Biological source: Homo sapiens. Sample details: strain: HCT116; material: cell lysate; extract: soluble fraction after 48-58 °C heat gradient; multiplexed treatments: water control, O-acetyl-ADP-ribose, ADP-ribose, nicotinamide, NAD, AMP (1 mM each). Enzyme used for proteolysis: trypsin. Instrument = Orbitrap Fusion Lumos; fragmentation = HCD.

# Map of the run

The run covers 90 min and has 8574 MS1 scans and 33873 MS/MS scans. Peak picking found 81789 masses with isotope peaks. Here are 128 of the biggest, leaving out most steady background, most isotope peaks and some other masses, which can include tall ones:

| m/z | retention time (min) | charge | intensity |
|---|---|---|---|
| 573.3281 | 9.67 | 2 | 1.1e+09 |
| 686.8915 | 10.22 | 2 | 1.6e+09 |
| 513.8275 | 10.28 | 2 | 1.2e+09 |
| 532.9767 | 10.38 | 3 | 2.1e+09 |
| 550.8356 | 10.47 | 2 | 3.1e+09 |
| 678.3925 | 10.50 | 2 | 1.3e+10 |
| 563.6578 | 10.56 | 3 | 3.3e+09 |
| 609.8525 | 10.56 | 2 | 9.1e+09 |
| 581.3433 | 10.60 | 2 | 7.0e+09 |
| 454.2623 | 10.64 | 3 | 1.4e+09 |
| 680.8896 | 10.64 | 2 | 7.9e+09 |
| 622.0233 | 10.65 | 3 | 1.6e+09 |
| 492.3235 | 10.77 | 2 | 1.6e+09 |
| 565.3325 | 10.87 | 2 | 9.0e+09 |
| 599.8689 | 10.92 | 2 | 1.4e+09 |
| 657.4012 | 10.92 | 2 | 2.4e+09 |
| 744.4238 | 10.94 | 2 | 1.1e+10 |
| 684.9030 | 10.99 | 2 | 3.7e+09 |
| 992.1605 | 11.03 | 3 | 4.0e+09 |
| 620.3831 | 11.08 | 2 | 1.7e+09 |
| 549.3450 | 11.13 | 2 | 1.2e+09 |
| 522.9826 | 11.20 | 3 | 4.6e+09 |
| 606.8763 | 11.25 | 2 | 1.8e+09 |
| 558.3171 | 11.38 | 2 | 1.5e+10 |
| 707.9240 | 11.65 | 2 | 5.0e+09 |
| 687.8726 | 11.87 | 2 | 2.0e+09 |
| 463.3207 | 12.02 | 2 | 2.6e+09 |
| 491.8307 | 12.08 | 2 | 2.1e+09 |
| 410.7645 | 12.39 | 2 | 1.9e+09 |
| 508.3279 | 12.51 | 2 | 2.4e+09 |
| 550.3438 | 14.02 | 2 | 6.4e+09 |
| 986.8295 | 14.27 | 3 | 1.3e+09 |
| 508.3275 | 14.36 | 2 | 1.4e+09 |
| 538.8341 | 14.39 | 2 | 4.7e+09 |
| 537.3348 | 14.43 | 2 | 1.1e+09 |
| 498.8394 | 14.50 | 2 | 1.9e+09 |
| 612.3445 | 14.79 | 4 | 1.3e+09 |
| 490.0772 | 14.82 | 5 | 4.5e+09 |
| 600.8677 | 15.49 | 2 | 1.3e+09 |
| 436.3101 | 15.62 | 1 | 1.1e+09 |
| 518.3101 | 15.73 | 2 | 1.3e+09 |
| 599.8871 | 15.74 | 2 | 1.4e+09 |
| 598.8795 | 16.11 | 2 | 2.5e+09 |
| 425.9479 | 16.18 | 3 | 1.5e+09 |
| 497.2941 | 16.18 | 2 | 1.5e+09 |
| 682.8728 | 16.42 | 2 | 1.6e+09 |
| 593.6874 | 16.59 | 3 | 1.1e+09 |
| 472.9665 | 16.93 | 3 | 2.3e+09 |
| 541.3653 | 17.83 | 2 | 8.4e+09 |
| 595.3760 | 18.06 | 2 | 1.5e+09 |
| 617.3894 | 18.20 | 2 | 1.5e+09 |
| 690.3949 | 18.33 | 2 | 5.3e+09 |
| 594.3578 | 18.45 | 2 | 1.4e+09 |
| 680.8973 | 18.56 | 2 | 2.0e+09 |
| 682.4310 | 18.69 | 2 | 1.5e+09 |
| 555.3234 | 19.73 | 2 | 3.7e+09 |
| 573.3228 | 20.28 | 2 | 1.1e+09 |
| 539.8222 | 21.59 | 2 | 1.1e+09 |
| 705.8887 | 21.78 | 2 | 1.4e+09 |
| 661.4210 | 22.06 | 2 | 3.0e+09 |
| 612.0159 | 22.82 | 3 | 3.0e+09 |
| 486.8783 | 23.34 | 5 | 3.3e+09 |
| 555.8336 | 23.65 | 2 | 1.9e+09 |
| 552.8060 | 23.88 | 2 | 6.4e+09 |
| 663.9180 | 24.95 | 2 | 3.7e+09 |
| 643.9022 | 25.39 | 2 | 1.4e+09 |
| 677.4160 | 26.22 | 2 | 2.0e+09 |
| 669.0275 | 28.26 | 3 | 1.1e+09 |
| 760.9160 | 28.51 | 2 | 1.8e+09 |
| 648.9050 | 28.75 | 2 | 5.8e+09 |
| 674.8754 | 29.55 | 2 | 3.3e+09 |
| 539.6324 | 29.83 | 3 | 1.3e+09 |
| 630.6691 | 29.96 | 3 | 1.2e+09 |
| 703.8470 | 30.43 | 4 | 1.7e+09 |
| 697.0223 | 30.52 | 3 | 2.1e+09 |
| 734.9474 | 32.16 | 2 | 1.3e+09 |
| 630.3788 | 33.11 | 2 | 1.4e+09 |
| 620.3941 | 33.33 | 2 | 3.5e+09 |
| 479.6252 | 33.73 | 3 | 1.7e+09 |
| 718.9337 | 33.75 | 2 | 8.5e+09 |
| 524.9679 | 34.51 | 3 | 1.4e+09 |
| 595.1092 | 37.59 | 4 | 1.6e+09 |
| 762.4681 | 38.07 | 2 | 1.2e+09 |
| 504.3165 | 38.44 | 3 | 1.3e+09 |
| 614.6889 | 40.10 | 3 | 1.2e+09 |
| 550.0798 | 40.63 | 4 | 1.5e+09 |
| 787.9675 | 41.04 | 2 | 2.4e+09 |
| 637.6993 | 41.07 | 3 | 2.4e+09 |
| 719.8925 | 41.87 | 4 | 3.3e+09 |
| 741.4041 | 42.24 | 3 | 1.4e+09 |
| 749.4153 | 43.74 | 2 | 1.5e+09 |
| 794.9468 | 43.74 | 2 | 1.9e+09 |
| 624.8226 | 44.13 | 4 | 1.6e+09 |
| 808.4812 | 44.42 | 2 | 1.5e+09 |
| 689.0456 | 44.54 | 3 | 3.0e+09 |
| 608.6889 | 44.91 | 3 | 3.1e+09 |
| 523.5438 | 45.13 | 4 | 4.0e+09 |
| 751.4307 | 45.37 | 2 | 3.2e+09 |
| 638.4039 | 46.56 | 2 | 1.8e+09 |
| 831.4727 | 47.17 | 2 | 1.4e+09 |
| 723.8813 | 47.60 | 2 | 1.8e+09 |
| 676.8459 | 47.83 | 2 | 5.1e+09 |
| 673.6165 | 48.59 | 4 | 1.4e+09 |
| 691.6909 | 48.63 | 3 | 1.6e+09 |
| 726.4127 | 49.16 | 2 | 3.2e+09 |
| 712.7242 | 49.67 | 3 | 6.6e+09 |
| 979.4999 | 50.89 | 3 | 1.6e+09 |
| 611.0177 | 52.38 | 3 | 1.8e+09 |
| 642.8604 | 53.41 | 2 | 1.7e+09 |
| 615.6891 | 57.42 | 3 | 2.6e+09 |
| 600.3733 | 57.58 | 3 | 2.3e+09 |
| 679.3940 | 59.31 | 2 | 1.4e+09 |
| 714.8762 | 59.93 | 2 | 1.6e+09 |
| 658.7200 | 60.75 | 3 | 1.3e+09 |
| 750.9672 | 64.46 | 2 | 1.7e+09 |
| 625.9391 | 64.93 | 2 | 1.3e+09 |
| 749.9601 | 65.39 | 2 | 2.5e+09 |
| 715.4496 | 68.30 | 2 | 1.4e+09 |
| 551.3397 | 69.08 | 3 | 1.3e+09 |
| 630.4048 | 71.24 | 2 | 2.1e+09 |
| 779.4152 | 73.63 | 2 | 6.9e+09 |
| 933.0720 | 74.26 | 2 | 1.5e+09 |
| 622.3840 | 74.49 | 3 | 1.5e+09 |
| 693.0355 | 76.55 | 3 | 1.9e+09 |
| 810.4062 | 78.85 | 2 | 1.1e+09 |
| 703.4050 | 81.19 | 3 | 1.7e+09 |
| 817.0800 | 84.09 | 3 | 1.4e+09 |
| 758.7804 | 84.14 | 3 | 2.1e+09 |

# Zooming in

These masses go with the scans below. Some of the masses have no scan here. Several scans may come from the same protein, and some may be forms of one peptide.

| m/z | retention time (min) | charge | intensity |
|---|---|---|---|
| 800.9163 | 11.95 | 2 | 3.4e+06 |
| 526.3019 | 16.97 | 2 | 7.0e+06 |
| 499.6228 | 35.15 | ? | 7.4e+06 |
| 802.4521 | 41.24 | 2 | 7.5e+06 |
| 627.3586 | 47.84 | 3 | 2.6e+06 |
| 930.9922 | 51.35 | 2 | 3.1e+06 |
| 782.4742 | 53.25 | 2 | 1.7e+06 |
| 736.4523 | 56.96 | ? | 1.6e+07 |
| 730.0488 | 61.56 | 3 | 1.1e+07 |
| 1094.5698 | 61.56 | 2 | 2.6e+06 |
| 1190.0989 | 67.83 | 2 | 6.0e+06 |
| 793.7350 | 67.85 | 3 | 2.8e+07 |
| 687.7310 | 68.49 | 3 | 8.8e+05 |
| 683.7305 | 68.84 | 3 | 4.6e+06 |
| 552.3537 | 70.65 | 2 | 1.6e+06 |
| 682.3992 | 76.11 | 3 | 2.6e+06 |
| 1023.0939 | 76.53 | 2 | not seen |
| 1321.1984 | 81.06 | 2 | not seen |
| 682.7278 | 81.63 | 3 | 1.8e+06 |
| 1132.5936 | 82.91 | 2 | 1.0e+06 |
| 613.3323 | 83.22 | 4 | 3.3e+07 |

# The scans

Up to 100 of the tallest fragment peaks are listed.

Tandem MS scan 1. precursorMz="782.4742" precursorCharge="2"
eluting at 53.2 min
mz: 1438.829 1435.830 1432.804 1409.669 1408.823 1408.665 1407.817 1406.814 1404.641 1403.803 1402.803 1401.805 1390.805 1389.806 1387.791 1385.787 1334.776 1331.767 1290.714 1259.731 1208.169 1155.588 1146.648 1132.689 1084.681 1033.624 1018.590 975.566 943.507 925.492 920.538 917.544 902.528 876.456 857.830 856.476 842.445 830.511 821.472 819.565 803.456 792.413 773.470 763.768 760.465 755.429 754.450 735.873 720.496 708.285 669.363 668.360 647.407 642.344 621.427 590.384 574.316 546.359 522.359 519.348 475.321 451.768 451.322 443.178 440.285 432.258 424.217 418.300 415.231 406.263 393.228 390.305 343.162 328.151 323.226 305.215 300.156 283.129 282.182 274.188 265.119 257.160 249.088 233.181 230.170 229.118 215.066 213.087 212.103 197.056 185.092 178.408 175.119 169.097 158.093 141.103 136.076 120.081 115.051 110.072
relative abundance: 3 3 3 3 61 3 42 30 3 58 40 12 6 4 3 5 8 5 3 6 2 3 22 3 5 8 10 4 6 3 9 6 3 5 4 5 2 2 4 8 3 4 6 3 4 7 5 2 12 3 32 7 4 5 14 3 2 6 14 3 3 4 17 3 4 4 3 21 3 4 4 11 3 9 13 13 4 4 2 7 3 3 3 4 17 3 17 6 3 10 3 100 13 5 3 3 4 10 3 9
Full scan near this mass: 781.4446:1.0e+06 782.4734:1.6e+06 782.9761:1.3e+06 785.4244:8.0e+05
Hits:
1. (tmtpro)-LQTSSVLVSGLR, probability 99%
Assigned peaks: 175.119 is y1 | 432.258 is y4 | 830.511 is y8 | 917.544 is y9 | 1018.590 is y10 | 1146.648 is y11 | 418.300 is b1 | 546.359 is b2 | 647.407 is b3 | 821.472 is b5 | 920.538 is b6 | 1033.624 is b7 | 1132.689 is b8 | 158.093 is y1-NH3 | 415.231 is y4-NH3 | 803.456 is b5-H2O | 902.528 is b6-H2O | 1259.731 is b10-NH3 | 390.305 is a1 | 773.470 is p-H2O^2 | 305.215 is cleaved tag

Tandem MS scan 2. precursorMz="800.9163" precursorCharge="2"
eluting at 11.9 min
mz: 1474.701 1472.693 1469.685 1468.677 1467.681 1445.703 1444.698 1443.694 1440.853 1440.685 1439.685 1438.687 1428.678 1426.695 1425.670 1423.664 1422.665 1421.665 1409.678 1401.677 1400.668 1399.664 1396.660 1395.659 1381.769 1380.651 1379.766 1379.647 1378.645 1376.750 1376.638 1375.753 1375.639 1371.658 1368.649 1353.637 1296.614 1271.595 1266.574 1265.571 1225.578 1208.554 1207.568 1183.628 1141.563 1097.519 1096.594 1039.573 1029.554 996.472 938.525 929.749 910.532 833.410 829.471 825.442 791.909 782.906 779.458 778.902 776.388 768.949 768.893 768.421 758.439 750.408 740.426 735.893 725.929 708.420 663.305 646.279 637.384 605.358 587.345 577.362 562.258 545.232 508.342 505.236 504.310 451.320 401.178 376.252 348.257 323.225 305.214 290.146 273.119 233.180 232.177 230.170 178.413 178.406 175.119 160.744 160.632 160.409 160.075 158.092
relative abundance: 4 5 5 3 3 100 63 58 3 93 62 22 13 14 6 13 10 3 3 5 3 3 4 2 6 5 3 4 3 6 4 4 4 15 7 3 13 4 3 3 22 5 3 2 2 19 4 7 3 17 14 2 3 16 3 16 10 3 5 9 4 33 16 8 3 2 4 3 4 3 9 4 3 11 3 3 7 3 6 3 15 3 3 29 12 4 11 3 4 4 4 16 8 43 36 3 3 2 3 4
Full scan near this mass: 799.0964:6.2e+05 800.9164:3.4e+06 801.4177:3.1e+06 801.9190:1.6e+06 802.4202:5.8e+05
Hits:
1. (tmtpro)-AQTYGLTGSQDR, probability 99%
Assigned peaks: 175.119 is y1 | 290.146 is y2 | 505.236 is y4 | 562.258 is y5 | 663.305 is y6 | 776.388 is y7 | 833.410 is y8 | 996.472 is y9 | 1097.519 is y10 | 1225.578 is y11 | 376.252 is b1 | 504.310 is b2 | 605.358 is b3 | 768.421 is b4 | 825.442 is b5 | 938.525 is b6 | 1039.573 is b7 | 1096.594 is b8 | 1183.628 is b9 | 158.092 is y1-NH3 | 273.119 is y2-NH3 | 401.178 is y3-NH3 | 545.232 is y5-NH3 | 646.279 is y6-NH3 | 1207.568 is y11-H2O | 1208.554 is y11-NH3 | 587.345 is b3-H2O | 750.408 is b4-H2O | 1409.678 is b11-NH3 | 348.257 is a1 | 577.362 is a3 | 740.426 is a4 | 910.532 is a6 | 791.909 is p-H2O^2 | 305.214 is cleaved tag

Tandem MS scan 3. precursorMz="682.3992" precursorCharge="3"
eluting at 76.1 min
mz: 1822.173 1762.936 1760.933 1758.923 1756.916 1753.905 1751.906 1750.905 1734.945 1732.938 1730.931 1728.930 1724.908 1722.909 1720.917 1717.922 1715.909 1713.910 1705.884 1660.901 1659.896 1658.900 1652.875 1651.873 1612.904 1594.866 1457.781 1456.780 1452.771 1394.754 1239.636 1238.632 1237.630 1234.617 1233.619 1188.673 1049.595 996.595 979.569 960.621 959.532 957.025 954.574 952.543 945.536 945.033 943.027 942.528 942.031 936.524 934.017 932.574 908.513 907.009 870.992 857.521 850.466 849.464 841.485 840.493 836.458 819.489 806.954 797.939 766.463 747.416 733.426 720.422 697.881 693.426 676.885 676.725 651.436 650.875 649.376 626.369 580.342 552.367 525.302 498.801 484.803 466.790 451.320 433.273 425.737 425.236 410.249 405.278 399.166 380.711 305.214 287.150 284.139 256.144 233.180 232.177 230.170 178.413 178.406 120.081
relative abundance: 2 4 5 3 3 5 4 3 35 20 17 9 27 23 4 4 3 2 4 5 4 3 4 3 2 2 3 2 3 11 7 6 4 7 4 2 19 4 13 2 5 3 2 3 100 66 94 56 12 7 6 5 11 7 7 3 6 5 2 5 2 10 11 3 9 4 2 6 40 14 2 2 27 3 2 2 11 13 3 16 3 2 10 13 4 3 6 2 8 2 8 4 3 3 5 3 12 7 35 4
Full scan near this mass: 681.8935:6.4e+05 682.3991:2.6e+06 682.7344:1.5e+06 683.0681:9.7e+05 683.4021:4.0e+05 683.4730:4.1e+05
Hits:
1. (tmtpro)-QFLFRPWDVTK(tmtpro), probability 99%
Assigned peaks: 451.320 is y1 | 552.367 is y2 | 651.436 is y3 | 766.463 is y4 | 952.543 is y5 | 1049.595 is y6 | 525.302 is y6^2 | 676.885 is y8^2 | 733.426 is y9^2 | 1612.904 is y10 | 806.954 is y10^2 | 433.273 is b1 | 580.342 is b2 | 693.426 is b3 | 840.493 is b4 | 996.595 is b5 | 498.801 is b5^2 | 1394.754 is b8 | 697.881 is b8^2 | 747.416 is b9^2 | 1594.866 is b10 | 797.939 is b10^2 | 1188.673 is y7-NH3 | 979.569 is b5-NH3 | 405.278 is a1 | 676.725 is p-NH3^3 | 399.166 is int(PWD) | 120.081 is Imm-F | 305.214 is cleaved tag

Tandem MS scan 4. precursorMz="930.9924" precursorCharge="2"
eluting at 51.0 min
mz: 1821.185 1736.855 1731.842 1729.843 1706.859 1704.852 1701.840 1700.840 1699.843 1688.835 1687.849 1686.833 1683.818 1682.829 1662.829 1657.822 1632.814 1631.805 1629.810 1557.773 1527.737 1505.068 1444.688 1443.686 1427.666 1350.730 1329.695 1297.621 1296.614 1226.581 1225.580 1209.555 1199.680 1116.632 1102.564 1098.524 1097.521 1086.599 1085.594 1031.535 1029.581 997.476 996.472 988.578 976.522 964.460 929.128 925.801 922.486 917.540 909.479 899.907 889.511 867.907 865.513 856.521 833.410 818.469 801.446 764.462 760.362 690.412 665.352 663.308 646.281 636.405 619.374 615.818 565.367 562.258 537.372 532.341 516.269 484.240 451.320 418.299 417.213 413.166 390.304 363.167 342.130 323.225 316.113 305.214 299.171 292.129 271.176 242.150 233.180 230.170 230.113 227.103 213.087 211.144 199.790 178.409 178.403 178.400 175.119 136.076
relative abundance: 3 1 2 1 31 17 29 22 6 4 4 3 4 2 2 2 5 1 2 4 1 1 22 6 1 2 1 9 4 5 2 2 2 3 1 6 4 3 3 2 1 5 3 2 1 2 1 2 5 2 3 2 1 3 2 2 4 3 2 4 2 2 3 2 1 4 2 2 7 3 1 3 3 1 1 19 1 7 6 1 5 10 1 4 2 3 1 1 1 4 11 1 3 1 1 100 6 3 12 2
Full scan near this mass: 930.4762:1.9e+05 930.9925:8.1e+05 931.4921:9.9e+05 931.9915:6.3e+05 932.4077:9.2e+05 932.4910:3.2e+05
Against scan 2, this peptide measures about 260.15 Da heavier. Recurring here: that scan's y1, y5, y6, y8, y9, y10 and y11. Shifted by that mass: scan 2's b1 to 636.405 (b3 here), b2 to 764.462 (b4 here), b3 to 865.513 (b5 here), b5 to 1085.594 (b7 here).
Hits:
1. (tmtpro)-LFAQTYGLTGSQDR, probability 99%
Assigned peaks: 175.119 is y1 | 562.258 is y5 | 663.308 is y6 | 833.410 is y8 | 417.213 is y8^2 | 996.472 is y9 | 1097.521 is y10 | 1225.580 is y11 | 1296.614 is y12 | 1443.686 is y13 | 418.299 is b1 | 565.367 is b2 | 636.405 is b3 | 764.462 is b4 | 865.513 is b5 | 1085.594 is b7 | 646.281 is y6-NH3 | 390.304 is a1 | 537.372 is a2 | 922.486 is p-NH3^2 | 136.076 is Imm-Y | 305.214 is cleaved tag | 1086.599 is b7 13C

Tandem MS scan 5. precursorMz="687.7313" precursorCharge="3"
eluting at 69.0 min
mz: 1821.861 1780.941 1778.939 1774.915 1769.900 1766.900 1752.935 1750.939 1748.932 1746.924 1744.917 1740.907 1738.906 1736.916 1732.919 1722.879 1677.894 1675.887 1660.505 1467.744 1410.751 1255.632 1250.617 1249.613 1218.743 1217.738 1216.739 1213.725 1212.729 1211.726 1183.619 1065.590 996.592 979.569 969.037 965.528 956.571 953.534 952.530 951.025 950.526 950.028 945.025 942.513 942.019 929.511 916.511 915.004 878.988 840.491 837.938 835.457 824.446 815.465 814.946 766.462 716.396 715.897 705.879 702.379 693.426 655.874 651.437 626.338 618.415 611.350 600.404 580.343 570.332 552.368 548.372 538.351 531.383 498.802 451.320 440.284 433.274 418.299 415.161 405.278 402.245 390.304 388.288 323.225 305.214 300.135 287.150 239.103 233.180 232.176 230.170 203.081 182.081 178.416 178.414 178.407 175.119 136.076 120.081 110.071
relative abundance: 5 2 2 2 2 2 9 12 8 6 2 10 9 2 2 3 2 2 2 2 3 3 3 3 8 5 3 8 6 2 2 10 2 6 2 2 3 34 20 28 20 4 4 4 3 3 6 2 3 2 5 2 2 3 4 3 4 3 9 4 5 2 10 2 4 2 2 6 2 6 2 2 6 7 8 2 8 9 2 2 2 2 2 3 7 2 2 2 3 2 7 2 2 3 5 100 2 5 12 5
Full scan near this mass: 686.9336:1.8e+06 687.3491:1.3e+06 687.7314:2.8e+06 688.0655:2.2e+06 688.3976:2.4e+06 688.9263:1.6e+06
Against scan 3, this peptide measures about 16.00 Da heavier. Shared peaks include that scan's b3, b4, b5, b5^2, y1, y2, y3 and y4. Shifted by that mass, divided by the ion's charge: scan 3's b8 to 1410.751, b8^2 to 705.879, y6 to 1065.590.
Hits:
1. (tmtpro)-QFLFRPW(ox)DVTK(tmtpro), probability 70%
2. (tmtpro)-QFLFRP(ox)WDVTK(tmtpro), probability 5%
Localization is not certain.
Assigned peaks (top candidate): 451.320 is y1 | 552.368 is y2 | 651.437 is y3 | 766.462 is y4 | 1065.590 is y6 | 611.350 is y7^2 | 433.274 is b1 | 580.343 is b2 | 693.426 is b3 | 840.491 is b4 | 996.592 is b5 | 498.802 is b5^2 | 1410.751 is b8 | 705.879 is b8^2 | 950.526 is y5-H2O | 979.569 is b5-NH3 | 405.278 is a1 | 415.161 is int(PW(ox)D) | 120.081 is Imm-F | 305.214 is cleaved tag

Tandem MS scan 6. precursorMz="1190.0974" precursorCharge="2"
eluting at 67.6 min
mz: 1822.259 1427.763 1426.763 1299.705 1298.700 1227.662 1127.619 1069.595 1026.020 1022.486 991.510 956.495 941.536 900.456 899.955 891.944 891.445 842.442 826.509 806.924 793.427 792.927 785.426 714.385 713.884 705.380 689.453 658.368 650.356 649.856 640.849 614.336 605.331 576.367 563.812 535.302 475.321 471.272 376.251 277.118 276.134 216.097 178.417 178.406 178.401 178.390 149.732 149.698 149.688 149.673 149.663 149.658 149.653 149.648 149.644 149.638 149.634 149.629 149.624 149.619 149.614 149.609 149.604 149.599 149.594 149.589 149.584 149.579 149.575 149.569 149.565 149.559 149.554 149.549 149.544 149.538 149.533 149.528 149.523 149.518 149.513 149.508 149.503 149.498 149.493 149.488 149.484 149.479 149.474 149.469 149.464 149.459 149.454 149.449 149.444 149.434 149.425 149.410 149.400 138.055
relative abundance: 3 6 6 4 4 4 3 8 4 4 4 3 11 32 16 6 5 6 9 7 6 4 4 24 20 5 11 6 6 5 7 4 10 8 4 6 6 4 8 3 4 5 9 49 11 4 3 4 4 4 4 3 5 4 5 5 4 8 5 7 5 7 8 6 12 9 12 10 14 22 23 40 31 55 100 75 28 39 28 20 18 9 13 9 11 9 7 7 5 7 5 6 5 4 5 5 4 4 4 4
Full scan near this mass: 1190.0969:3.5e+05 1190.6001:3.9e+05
Hits:
1. (tmtpro)-AVTLHDQGTAQWADLSSQF, probability 99%
Assigned peaks: 376.251 is b1 | 475.321 is b2 | 576.367 is b3 | 689.453 is b4 | 826.509 is b5 | 941.536 is b6 | 1069.595 is b7 | 1227.662 is b9 | 614.336 is b9^2 | 1298.700 is b10 | 649.856 is b10^2 | 1426.763 is b11 | 713.884 is b11^2 | 806.924 is b12^2 | 842.442 is b13^2 | 899.955 is b14^2 | 956.495 is b15^2 | 276.134 is y2-H2O | 277.118 is y2-NH3 | 605.331 is b9-H2O^2 | 640.849 is b10-H2O^2 | 891.445 is b14-NH3^2 | 650.356 is b10^2 13C | 714.385 is b11^2 13C | 891.944 is b14-NH3^2 13C | 900.456 is b14^2 13C | 1299.705 is b10 13C | 1427.763 is b11 13C

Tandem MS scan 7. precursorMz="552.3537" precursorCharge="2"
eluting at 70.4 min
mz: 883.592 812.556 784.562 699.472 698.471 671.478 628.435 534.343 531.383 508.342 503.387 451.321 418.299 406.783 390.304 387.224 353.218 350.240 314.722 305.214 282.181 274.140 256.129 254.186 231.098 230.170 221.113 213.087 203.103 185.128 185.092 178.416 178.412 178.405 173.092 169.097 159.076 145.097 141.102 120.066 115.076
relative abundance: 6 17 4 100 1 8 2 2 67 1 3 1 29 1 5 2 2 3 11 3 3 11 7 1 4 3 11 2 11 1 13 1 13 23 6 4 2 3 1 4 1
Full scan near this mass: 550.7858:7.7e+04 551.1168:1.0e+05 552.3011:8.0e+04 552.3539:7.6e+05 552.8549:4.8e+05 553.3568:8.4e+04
Hits:
1. (tmtpro)-IIPAIATT, probability 98%
Assigned peaks: 120.066 is y1 | 221.113 is y2 | 418.299 is b1 | 531.383 is b2 | 628.435 is b3 | 699.472 is b4 | 812.556 is b5 | 883.592 is b6 | 203.103 is y2-H2O | 274.140 is y3-H2O | 387.224 is y4-H2O | 390.304 is a1 | 503.387 is a2 | 671.478 is a4 | 784.562 is a5 | 141.102 is int(PA-CO) | 145.097 is int(AT-CO) | 169.097 is int(PA) | 173.092 is int(AT) | 185.128 is int(AI) | 282.181 is int(IPA) | 353.218 is int(PAIA) | 305.214 is cleaved tag

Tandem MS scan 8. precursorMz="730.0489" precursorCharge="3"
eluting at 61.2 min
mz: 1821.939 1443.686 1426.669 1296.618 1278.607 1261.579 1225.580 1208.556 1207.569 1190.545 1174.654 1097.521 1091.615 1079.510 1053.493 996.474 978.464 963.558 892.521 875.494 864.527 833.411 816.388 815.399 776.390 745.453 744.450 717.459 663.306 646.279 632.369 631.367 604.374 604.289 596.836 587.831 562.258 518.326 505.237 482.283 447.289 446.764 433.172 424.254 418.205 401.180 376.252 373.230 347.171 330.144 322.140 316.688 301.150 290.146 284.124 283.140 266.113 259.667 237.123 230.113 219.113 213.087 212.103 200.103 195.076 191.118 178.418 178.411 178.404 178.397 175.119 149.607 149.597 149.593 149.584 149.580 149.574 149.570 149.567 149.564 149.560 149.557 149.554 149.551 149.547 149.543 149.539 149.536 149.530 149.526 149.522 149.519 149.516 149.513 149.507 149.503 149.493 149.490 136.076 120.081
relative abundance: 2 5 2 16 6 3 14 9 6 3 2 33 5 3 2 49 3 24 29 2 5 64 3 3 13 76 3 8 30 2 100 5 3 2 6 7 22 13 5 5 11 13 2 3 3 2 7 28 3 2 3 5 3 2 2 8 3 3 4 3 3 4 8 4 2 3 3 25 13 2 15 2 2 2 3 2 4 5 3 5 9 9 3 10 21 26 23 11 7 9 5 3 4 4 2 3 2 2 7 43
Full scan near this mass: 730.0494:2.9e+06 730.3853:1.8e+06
Compared with scan 4, the neutral mass is about 327.15 Da heavier. Recurring here: that scan's y5, y6, y8, y9, y10, y11, y12 and y13. Shifted by that mass: scan 4's b1 to 745.453 (b5 here), b2 to 892.521 (b6 here), b3 to 963.558 (b7 here), b4 to 1091.615 (b8 here).
Hits:
1. (tmtpro)-AAANLFAQTYGLTGSQDR, probability 99%
Assigned peaks: 175.119 is y1 | 290.146 is y2 | 418.205 is y3 | 505.237 is y4 | 562.258 is y5 | 663.306 is y6 | 776.390 is y7 | 833.411 is y8 | 996.474 is y9 | 1097.521 is y10 | 1225.580 is y11 | 1296.618 is y12 | 1443.686 is y13 | 376.252 is b1 | 447.289 is b2 | 518.326 is b3 | 632.369 is b4 | 745.453 is b5 | 892.521 is b6 | 963.558 is b7 | 1091.615 is b8 | 401.180 is y3-NH3 | 646.279 is y6-NH3 | 815.399 is y8-H2O | 816.388 is y8-NH3 | 978.464 is y9-H2O | 1079.510 is y10-H2O | 1207.569 is y11-H2O | 1208.556 is y11-NH3 | 604.289 is y11-H2O^2 | 1278.607 is y12-H2O | 1426.669 is y13-NH3 | 875.494 is b6-NH3 | 1174.654 is b9-H2O | 604.374 is a4 | 717.459 is a5 | 864.527 is a6 | 191.118 is int(FA-CO) | 200.103 is int(AQ) | 212.103 is int(QT-H2O) | 219.113 is int(FA) | 230.113 is int(QT) | 283.140 is int(AQT-H2O) | 301.150 is int(AQT) | 322.140 is int(TYG) | 347.171 is int(FAQ) | 120.081 is Imm-F | 136.076 is Imm-Y

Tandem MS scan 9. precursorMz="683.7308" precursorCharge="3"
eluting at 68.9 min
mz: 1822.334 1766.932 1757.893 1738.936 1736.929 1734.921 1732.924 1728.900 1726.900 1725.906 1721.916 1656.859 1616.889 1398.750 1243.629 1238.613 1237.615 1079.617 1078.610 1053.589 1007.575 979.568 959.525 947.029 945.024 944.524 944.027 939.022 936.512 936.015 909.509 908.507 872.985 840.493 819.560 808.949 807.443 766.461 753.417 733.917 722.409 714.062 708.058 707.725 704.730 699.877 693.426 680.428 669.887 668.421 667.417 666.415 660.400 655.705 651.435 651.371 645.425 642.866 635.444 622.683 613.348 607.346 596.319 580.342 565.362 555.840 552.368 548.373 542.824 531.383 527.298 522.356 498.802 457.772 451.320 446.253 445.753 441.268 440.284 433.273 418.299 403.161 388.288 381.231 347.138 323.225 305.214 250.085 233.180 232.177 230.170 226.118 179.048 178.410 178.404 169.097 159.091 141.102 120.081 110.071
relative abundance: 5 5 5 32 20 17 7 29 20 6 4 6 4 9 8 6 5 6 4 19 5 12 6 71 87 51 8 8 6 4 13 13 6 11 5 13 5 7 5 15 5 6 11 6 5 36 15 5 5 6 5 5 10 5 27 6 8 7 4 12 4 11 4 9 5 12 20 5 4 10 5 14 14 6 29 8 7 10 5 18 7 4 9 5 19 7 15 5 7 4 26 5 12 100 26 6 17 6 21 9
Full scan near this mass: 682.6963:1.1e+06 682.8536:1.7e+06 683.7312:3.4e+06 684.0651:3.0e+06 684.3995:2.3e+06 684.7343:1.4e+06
Against scan 3, the neutral mass is about 3.99 Da heavier. The peaks in common include that scan's b2, b3, b4, b5^2, y1, y2, y3 and y4. Moved by the same mass, divided by the ion's charge: scan 3's b8 to 1398.750, b8^2 to 699.877, y6 to 1053.589, y6^2 to 527.298.
Hits:
1. (tmtpro)-QFLFRPW(kyn)DVTK(tmtpro), probability 85%
Assigned peaks: 451.320 is y1 | 552.368 is y2 | 651.435 is y3 | 766.461 is y4 | 1053.589 is y6 | 527.298 is y6^2 | 433.273 is b1 | 580.342 is b2 | 693.426 is b3 | 840.493 is b4 | 498.802 is b5^2 | 1398.750 is b8 | 699.877 is b8^2 | 979.568 is b5-NH3 | 403.161 is int(PW(kyn)D) | 120.081 is Imm-F | 159.091 is Imm-W | 305.214 is cleaved tag

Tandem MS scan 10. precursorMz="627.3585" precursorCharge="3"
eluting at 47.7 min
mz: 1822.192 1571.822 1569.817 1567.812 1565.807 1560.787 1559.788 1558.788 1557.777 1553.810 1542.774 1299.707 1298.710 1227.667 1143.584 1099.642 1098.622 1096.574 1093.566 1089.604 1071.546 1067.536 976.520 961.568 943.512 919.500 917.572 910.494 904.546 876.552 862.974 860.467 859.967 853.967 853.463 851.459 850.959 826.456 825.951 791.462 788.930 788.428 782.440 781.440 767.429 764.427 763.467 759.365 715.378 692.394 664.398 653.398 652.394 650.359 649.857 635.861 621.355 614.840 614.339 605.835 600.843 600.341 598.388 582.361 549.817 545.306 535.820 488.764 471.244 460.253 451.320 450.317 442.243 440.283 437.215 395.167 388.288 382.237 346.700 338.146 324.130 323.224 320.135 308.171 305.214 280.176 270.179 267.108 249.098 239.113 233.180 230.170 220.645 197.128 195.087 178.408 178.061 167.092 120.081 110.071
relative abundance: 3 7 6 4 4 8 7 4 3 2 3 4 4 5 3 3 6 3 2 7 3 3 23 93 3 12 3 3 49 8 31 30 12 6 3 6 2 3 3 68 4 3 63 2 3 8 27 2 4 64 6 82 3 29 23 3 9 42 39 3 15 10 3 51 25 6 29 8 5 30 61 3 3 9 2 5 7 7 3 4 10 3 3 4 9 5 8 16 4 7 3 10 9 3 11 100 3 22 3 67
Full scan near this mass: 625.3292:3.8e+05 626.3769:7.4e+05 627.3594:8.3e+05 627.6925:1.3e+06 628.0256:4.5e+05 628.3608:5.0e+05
Hits:
1. (tmtpro)-Q(-nh3)LYVLGHEAMK(tmtpro), probability 70%
Assigned peaks: 451.320 is y1 | 582.361 is y2 | 653.398 is y3 | 782.440 is y4 | 919.500 is y5 | 460.253 is y5^2 | 976.520 is y6 | 488.764 is y6^2 | 1089.604 is y7 | 545.306 is y7^2 | 692.394 is b3 | 791.462 is b4 | 904.546 is b5 | 961.568 is b6 | 1098.622 is b7 | 549.817 is b7^2 | 1227.667 is b8 | 614.339 is b8^2 | 1298.710 is b9 | 649.857 is b9^2 | 715.378 is b10^2 | 764.427 is y4-H2O | 664.398 is a3 | 763.467 is a4 | 876.552 is a5 | 621.355 is p-H2O^3 | 167.092 is int(GH-CO) | 195.087 is int(GH) | 239.113 is int(HE-CO) | 249.098 is int(HE-H2O) | 267.108 is int(HE) | 270.179 is int(VLG) | 308.171 is int(LGH) | 320.135 is int(HEA-H2O) | 324.130 is int(GHE) | 338.146 is int(HEA) | 395.167 is int(GHEA) | 437.215 is int(LGHE) | 110.071 is Imm-H | 305.214 is cleaved tag | 614.840 is b8^2 13C | 650.359 is b9^2 13C | 1299.707 is b9 13C

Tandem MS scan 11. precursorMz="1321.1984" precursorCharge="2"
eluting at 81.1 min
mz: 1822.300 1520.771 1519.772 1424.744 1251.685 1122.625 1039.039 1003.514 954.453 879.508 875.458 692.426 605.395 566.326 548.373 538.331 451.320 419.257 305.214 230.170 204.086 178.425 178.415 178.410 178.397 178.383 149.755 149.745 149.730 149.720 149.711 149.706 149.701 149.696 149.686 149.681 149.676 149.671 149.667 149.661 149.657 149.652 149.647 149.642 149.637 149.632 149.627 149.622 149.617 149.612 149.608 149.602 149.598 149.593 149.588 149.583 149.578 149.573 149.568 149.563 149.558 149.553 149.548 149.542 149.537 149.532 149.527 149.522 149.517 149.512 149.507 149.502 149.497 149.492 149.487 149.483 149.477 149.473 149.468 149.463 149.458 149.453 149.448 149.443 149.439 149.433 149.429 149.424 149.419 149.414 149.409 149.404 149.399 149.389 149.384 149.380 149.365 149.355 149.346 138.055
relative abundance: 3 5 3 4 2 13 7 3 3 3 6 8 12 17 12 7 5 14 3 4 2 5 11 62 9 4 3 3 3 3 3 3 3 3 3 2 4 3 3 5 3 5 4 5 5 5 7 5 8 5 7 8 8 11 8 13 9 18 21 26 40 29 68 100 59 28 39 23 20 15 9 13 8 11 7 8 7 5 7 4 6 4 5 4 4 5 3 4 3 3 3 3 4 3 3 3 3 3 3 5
Hits:
1. (tmtpro)-NFPPDQLTSSGAPFWSGPK(tmtpro), probability 90%
Assigned peaks: 451.320 is y1 | 548.373 is y2 | 605.395 is y3 | 692.426 is y4 | 1122.625 is y7 | 1424.744 is y11 | 419.257 is b1 | 566.326 is b2 | 875.458 is b5 | 1003.514 is b6 | 1519.772 is b12 | 538.331 is a2 | 305.214 is cleaved tag | 1520.771 is b12 13C

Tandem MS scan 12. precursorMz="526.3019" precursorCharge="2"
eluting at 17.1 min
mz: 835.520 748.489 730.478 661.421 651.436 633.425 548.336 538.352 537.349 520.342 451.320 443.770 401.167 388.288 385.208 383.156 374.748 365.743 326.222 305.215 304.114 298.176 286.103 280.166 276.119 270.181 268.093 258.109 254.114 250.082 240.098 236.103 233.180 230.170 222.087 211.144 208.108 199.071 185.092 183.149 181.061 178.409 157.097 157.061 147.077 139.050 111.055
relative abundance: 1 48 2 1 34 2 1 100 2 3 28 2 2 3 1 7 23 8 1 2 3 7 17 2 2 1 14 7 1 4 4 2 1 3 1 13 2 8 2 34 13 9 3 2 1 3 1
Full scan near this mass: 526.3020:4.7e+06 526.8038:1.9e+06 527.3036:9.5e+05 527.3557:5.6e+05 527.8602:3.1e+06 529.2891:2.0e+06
Hits:
1. (ac)-SSSPLSK(tmtpro), probability 95%
Assigned peaks: 451.320 is y1 | 538.352 is y2 | 651.436 is y3 | 748.489 is y4 | 374.748 is y4^2 | 835.520 is y5 | 304.114 is b3 | 401.167 is b4 | 520.342 is y2-H2O | 633.425 is y3-H2O | 730.478 is y4-H2O | 365.743 is y4-H2O^2 | 199.071 is b2-H2O | 286.103 is b3-H2O | 383.156 is b4-H2O | 276.119 is a3 | 157.097 is int(SP-CO) | 183.149 is int(PL-CO) | 185.092 is int(SP) | 211.144 is int(PL) | 280.166 is int(SPL-H2O) | 298.176 is int(SPL) | 385.208 is int(SSPL) | 305.215 is cleaved tag

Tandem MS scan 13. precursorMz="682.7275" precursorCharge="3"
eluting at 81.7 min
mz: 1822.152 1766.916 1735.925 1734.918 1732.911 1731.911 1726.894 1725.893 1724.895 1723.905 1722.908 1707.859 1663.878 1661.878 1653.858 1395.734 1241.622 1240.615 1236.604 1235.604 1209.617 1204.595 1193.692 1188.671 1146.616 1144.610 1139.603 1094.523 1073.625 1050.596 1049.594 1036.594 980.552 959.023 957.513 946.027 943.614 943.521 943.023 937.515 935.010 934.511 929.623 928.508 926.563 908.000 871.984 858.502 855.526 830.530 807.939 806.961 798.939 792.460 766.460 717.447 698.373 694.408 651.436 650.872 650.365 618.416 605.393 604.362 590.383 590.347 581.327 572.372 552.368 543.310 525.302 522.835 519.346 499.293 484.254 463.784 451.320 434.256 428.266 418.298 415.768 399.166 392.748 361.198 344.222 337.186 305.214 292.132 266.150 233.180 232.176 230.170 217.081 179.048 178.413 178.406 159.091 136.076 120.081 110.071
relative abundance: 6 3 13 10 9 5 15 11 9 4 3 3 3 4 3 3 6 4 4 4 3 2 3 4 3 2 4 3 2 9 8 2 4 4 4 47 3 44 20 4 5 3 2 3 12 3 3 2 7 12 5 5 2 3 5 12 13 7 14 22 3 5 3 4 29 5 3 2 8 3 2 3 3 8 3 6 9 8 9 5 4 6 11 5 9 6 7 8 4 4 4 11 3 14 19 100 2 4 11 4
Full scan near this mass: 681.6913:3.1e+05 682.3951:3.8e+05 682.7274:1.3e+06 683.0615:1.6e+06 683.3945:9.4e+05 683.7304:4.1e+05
Against scan 3, the neutral mass is about 0.98 Da heavier. Recurring here: scan 3's y1, y2, y3, y4, y6, y6^2 and y10^2. Moved by the same mass, divided by the ion's charge: scan 3's b1 to 434.256, b2 to 581.327, b3 to 694.408, b5^2 to 499.293, b8 to 1395.734.
Hits:
1. (tmtpro)-Q(deam)FLFRPWDVTK(tmtpro), probability 90%
Assigned peaks: 451.320 is y1 | 552.368 is y2 | 651.436 is y3 | 766.460 is y4 | 1049.594 is y6 | 525.302 is y6^2 | 806.961 is y10^2 | 434.256 is b1 | 581.327 is b2 | 694.408 is b3 | 499.293 is b5^2 | 1395.734 is b8 | 698.373 is b8^2 | 1188.671 is y7-NH3 | 980.552 is b5-NH3 | 120.081 is Imm-F | 159.091 is Imm-W | 305.214 is cleaved tag | 1050.596 is y6 13C

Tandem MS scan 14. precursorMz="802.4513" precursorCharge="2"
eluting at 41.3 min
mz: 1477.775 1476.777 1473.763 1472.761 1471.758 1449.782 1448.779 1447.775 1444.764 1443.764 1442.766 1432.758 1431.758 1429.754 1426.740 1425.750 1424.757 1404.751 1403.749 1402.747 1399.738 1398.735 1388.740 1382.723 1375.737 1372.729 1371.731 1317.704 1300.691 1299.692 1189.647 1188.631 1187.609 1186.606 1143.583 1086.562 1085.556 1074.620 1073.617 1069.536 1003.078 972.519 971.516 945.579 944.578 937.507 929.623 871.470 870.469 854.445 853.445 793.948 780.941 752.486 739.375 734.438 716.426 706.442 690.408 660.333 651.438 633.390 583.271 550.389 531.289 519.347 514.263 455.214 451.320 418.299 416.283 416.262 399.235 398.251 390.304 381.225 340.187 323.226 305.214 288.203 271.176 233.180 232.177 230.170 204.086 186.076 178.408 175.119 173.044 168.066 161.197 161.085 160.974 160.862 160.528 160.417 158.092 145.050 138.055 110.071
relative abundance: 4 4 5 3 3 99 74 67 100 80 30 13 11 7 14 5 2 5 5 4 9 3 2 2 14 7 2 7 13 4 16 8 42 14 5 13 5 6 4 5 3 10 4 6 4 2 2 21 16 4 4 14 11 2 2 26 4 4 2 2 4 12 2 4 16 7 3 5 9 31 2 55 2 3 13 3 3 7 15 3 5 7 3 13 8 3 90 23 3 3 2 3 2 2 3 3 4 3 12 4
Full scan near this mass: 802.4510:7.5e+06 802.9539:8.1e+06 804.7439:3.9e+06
Hits:
1. (tmtpro)-LTNTPLEDQLR, probability 99%
Assigned peaks: 175.119 is y1 | 288.203 is y2 | 416.262 is y3 | 531.289 is y4 | 660.333 is y5 | 870.469 is y7 | 971.516 is y8 | 1085.556 is y9 | 1186.606 is y10 | 418.299 is b1 | 519.347 is b2 | 633.390 is b3 | 734.438 is b4 | 944.578 is b6 | 1073.617 is b7 | 158.092 is y1-NH3 | 271.176 is y2-NH3 | 398.251 is y3-H2O | 399.235 is y3-NH3 | 514.263 is y4-NH3 | 853.445 is y7-NH3 | 716.426 is b4-H2O | 390.304 is a1 | 706.442 is a4 | 340.187 is int(PLE) | 455.214 is int(PLED) | 583.271 is int(PLEDQ) | 305.214 is cleaved tag | 854.445 is y7-NH3 13C

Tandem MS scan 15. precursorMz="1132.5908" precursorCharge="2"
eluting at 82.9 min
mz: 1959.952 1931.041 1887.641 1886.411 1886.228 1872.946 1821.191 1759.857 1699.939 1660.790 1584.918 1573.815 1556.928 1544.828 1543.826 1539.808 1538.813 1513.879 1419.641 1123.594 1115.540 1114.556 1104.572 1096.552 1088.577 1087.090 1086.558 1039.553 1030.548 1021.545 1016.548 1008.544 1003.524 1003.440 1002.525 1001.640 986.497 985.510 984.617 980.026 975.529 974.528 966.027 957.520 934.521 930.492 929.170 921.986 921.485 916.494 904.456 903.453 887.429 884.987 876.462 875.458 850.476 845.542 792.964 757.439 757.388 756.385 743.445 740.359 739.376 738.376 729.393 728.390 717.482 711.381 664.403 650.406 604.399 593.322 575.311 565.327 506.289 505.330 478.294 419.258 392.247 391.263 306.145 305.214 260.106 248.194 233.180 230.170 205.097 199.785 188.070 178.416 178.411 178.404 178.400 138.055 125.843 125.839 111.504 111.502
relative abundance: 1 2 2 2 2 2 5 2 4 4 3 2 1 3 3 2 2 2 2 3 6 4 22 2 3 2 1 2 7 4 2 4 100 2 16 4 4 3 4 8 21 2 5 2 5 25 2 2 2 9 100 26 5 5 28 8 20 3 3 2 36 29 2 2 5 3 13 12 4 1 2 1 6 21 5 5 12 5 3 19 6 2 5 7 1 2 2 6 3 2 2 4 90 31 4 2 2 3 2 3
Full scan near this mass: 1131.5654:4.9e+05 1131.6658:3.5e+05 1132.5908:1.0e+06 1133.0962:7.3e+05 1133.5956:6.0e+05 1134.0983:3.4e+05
Hits:
1. (tmtpro)-SLVLQRPQTWADC(cam)VTW, probability 99%
Assigned peaks: 205.097 is y1 | 306.145 is y2 | 1419.641 is y11 | 1660.790 is y13 | 1759.857 is y14 | 1872.946 is y15 | 392.247 is b1 | 505.330 is b2 | 604.399 is b3 | 717.482 is b4 | 845.542 is b5 | 1001.640 is b6 | 664.403 is b9^2 | 1513.879 is b10 | 757.439 is b10^2 | 1584.918 is b11 | 792.964 is b11^2 | 1699.939 is b12 | 850.476 is b12^2 | 930.492 is b13^2 | 980.026 is b14^2 | 1030.548 is b15^2 | 984.617 is b6-NH3 | 921.485 is b13-H2O^2 | 921.986 is b13-NH3^2 | 1021.545 is b15-H2O^2 | 1556.928 is a11 | 1123.594 is p-H2O^2 | 305.214 is cleaved tag

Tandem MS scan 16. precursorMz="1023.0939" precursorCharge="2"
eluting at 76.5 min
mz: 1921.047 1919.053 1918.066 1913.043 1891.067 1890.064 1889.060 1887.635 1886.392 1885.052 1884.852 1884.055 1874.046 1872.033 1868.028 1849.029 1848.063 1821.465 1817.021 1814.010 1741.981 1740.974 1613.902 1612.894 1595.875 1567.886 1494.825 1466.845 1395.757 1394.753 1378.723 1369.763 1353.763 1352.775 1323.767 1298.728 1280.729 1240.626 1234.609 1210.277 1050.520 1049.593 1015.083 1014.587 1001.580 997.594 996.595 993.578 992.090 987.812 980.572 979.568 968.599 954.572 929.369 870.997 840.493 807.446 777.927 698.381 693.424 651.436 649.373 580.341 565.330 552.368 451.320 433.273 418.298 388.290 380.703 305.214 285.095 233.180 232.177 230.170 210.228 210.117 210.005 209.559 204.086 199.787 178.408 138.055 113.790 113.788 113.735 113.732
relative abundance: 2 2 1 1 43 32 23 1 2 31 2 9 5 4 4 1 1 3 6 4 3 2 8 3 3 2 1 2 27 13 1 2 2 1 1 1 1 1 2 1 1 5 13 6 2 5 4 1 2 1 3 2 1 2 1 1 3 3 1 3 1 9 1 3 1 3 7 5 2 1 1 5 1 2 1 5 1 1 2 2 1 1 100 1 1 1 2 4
The same neutral mass as scan 3, at another charge and at about the same time. Recurring here: scan 3's b3, b4, b5, b8, y1, y2, y3 and y6.
Hits:
1. (tmtpro)-QFLFRPWDVTK(tmtpro), probability 90%
Assigned peaks: 451.320 is y1 | 552.368 is y2 | 651.436 is y3 | 1049.593 is y6 | 1352.775 is y8 | 433.273 is b1 | 580.341 is b2 | 693.424 is b3 | 840.493 is b4 | 996.595 is b5 | 1394.753 is b8 | 979.568 is b5-NH3 | 968.599 is a5 | 1014.587 is p-NH3^2 | 305.214 is cleaved tag | 997.594 is b5 13C

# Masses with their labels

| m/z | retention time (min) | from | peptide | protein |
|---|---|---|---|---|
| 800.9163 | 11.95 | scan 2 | (tmtpro)-AQTYGLTGSQDR | UBA1 |
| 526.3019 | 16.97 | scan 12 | (ac)-SSSPLSK(tmtpro) | UBA1 (or a close relative) |
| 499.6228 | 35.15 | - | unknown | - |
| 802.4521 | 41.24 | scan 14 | (tmtpro)-LTNTPLEDQLR | UBA1 |
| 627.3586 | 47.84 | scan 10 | (tmtpro)-Q(-nh3)LYVLGHEAMK(tmtpro) (uncertain) | UBA1, if the peptide is right |
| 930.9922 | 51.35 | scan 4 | (tmtpro)-LFAQTYGLTGSQDR | UBA1 |
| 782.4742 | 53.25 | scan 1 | (tmtpro)-LQTSSVLVSGLR | UBA1 |
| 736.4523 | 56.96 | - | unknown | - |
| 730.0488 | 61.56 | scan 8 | (tmtpro)-AAANLFAQTYGLTGSQDR | UBA1 |
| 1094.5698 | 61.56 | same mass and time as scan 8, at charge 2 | (tmtpro)-AAANLFAQTYGLTGSQDR | UBA1 |
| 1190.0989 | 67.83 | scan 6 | (tmtpro)-AVTLHDQGTAQWADLSSQF | UBA1 |
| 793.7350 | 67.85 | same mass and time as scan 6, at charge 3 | (tmtpro)-AVTLHDQGTAQWADLSSQF | UBA1 |
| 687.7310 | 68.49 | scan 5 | (tmtpro)-QFLFRPW(ox)DVTK(tmtpro) (uncertain) | UBA1, if the peptide is right |
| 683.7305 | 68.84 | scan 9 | (tmtpro)-QFLFRPW(kyn)DVTK(tmtpro) | UBA1 |
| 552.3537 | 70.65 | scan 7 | (tmtpro)-IIPAIATT | UBA1 (or a close relative) |
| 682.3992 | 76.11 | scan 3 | (tmtpro)-QFLFRPWDVTK(tmtpro) | UBA1 |
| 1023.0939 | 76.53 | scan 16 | (tmtpro)-QFLFRPWDVTK(tmtpro) | UBA1 |
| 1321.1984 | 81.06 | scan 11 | (tmtpro)-NFPPDQLTSSGAPFWSGPK(tmtpro) | UBA1 |
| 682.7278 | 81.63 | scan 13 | (tmtpro)-Q(deam)FLFRPWDVTK(tmtpro) | UBA1 |
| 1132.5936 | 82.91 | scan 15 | (tmtpro)-SLVLQRPQTWADC(cam)VTW | UBA1 |
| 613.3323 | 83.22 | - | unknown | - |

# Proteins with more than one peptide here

- Scans 1, 2, 3, 4, 6, 7, 8, 9, 11, 12, 13, 14, 15 and 16: 11 peptides of Ubiquitin-like modifier-activating enzyme 1 (UBA1, P22314). These scans cover residues 2-8, 70-81, 98-116, 164-174, 516-526, 694-709, 728-746, 767-784 and 890-897 of its 1058 residues. 2 of the peptides could also come from a close relative. Scans 5 and 10 may belong here too.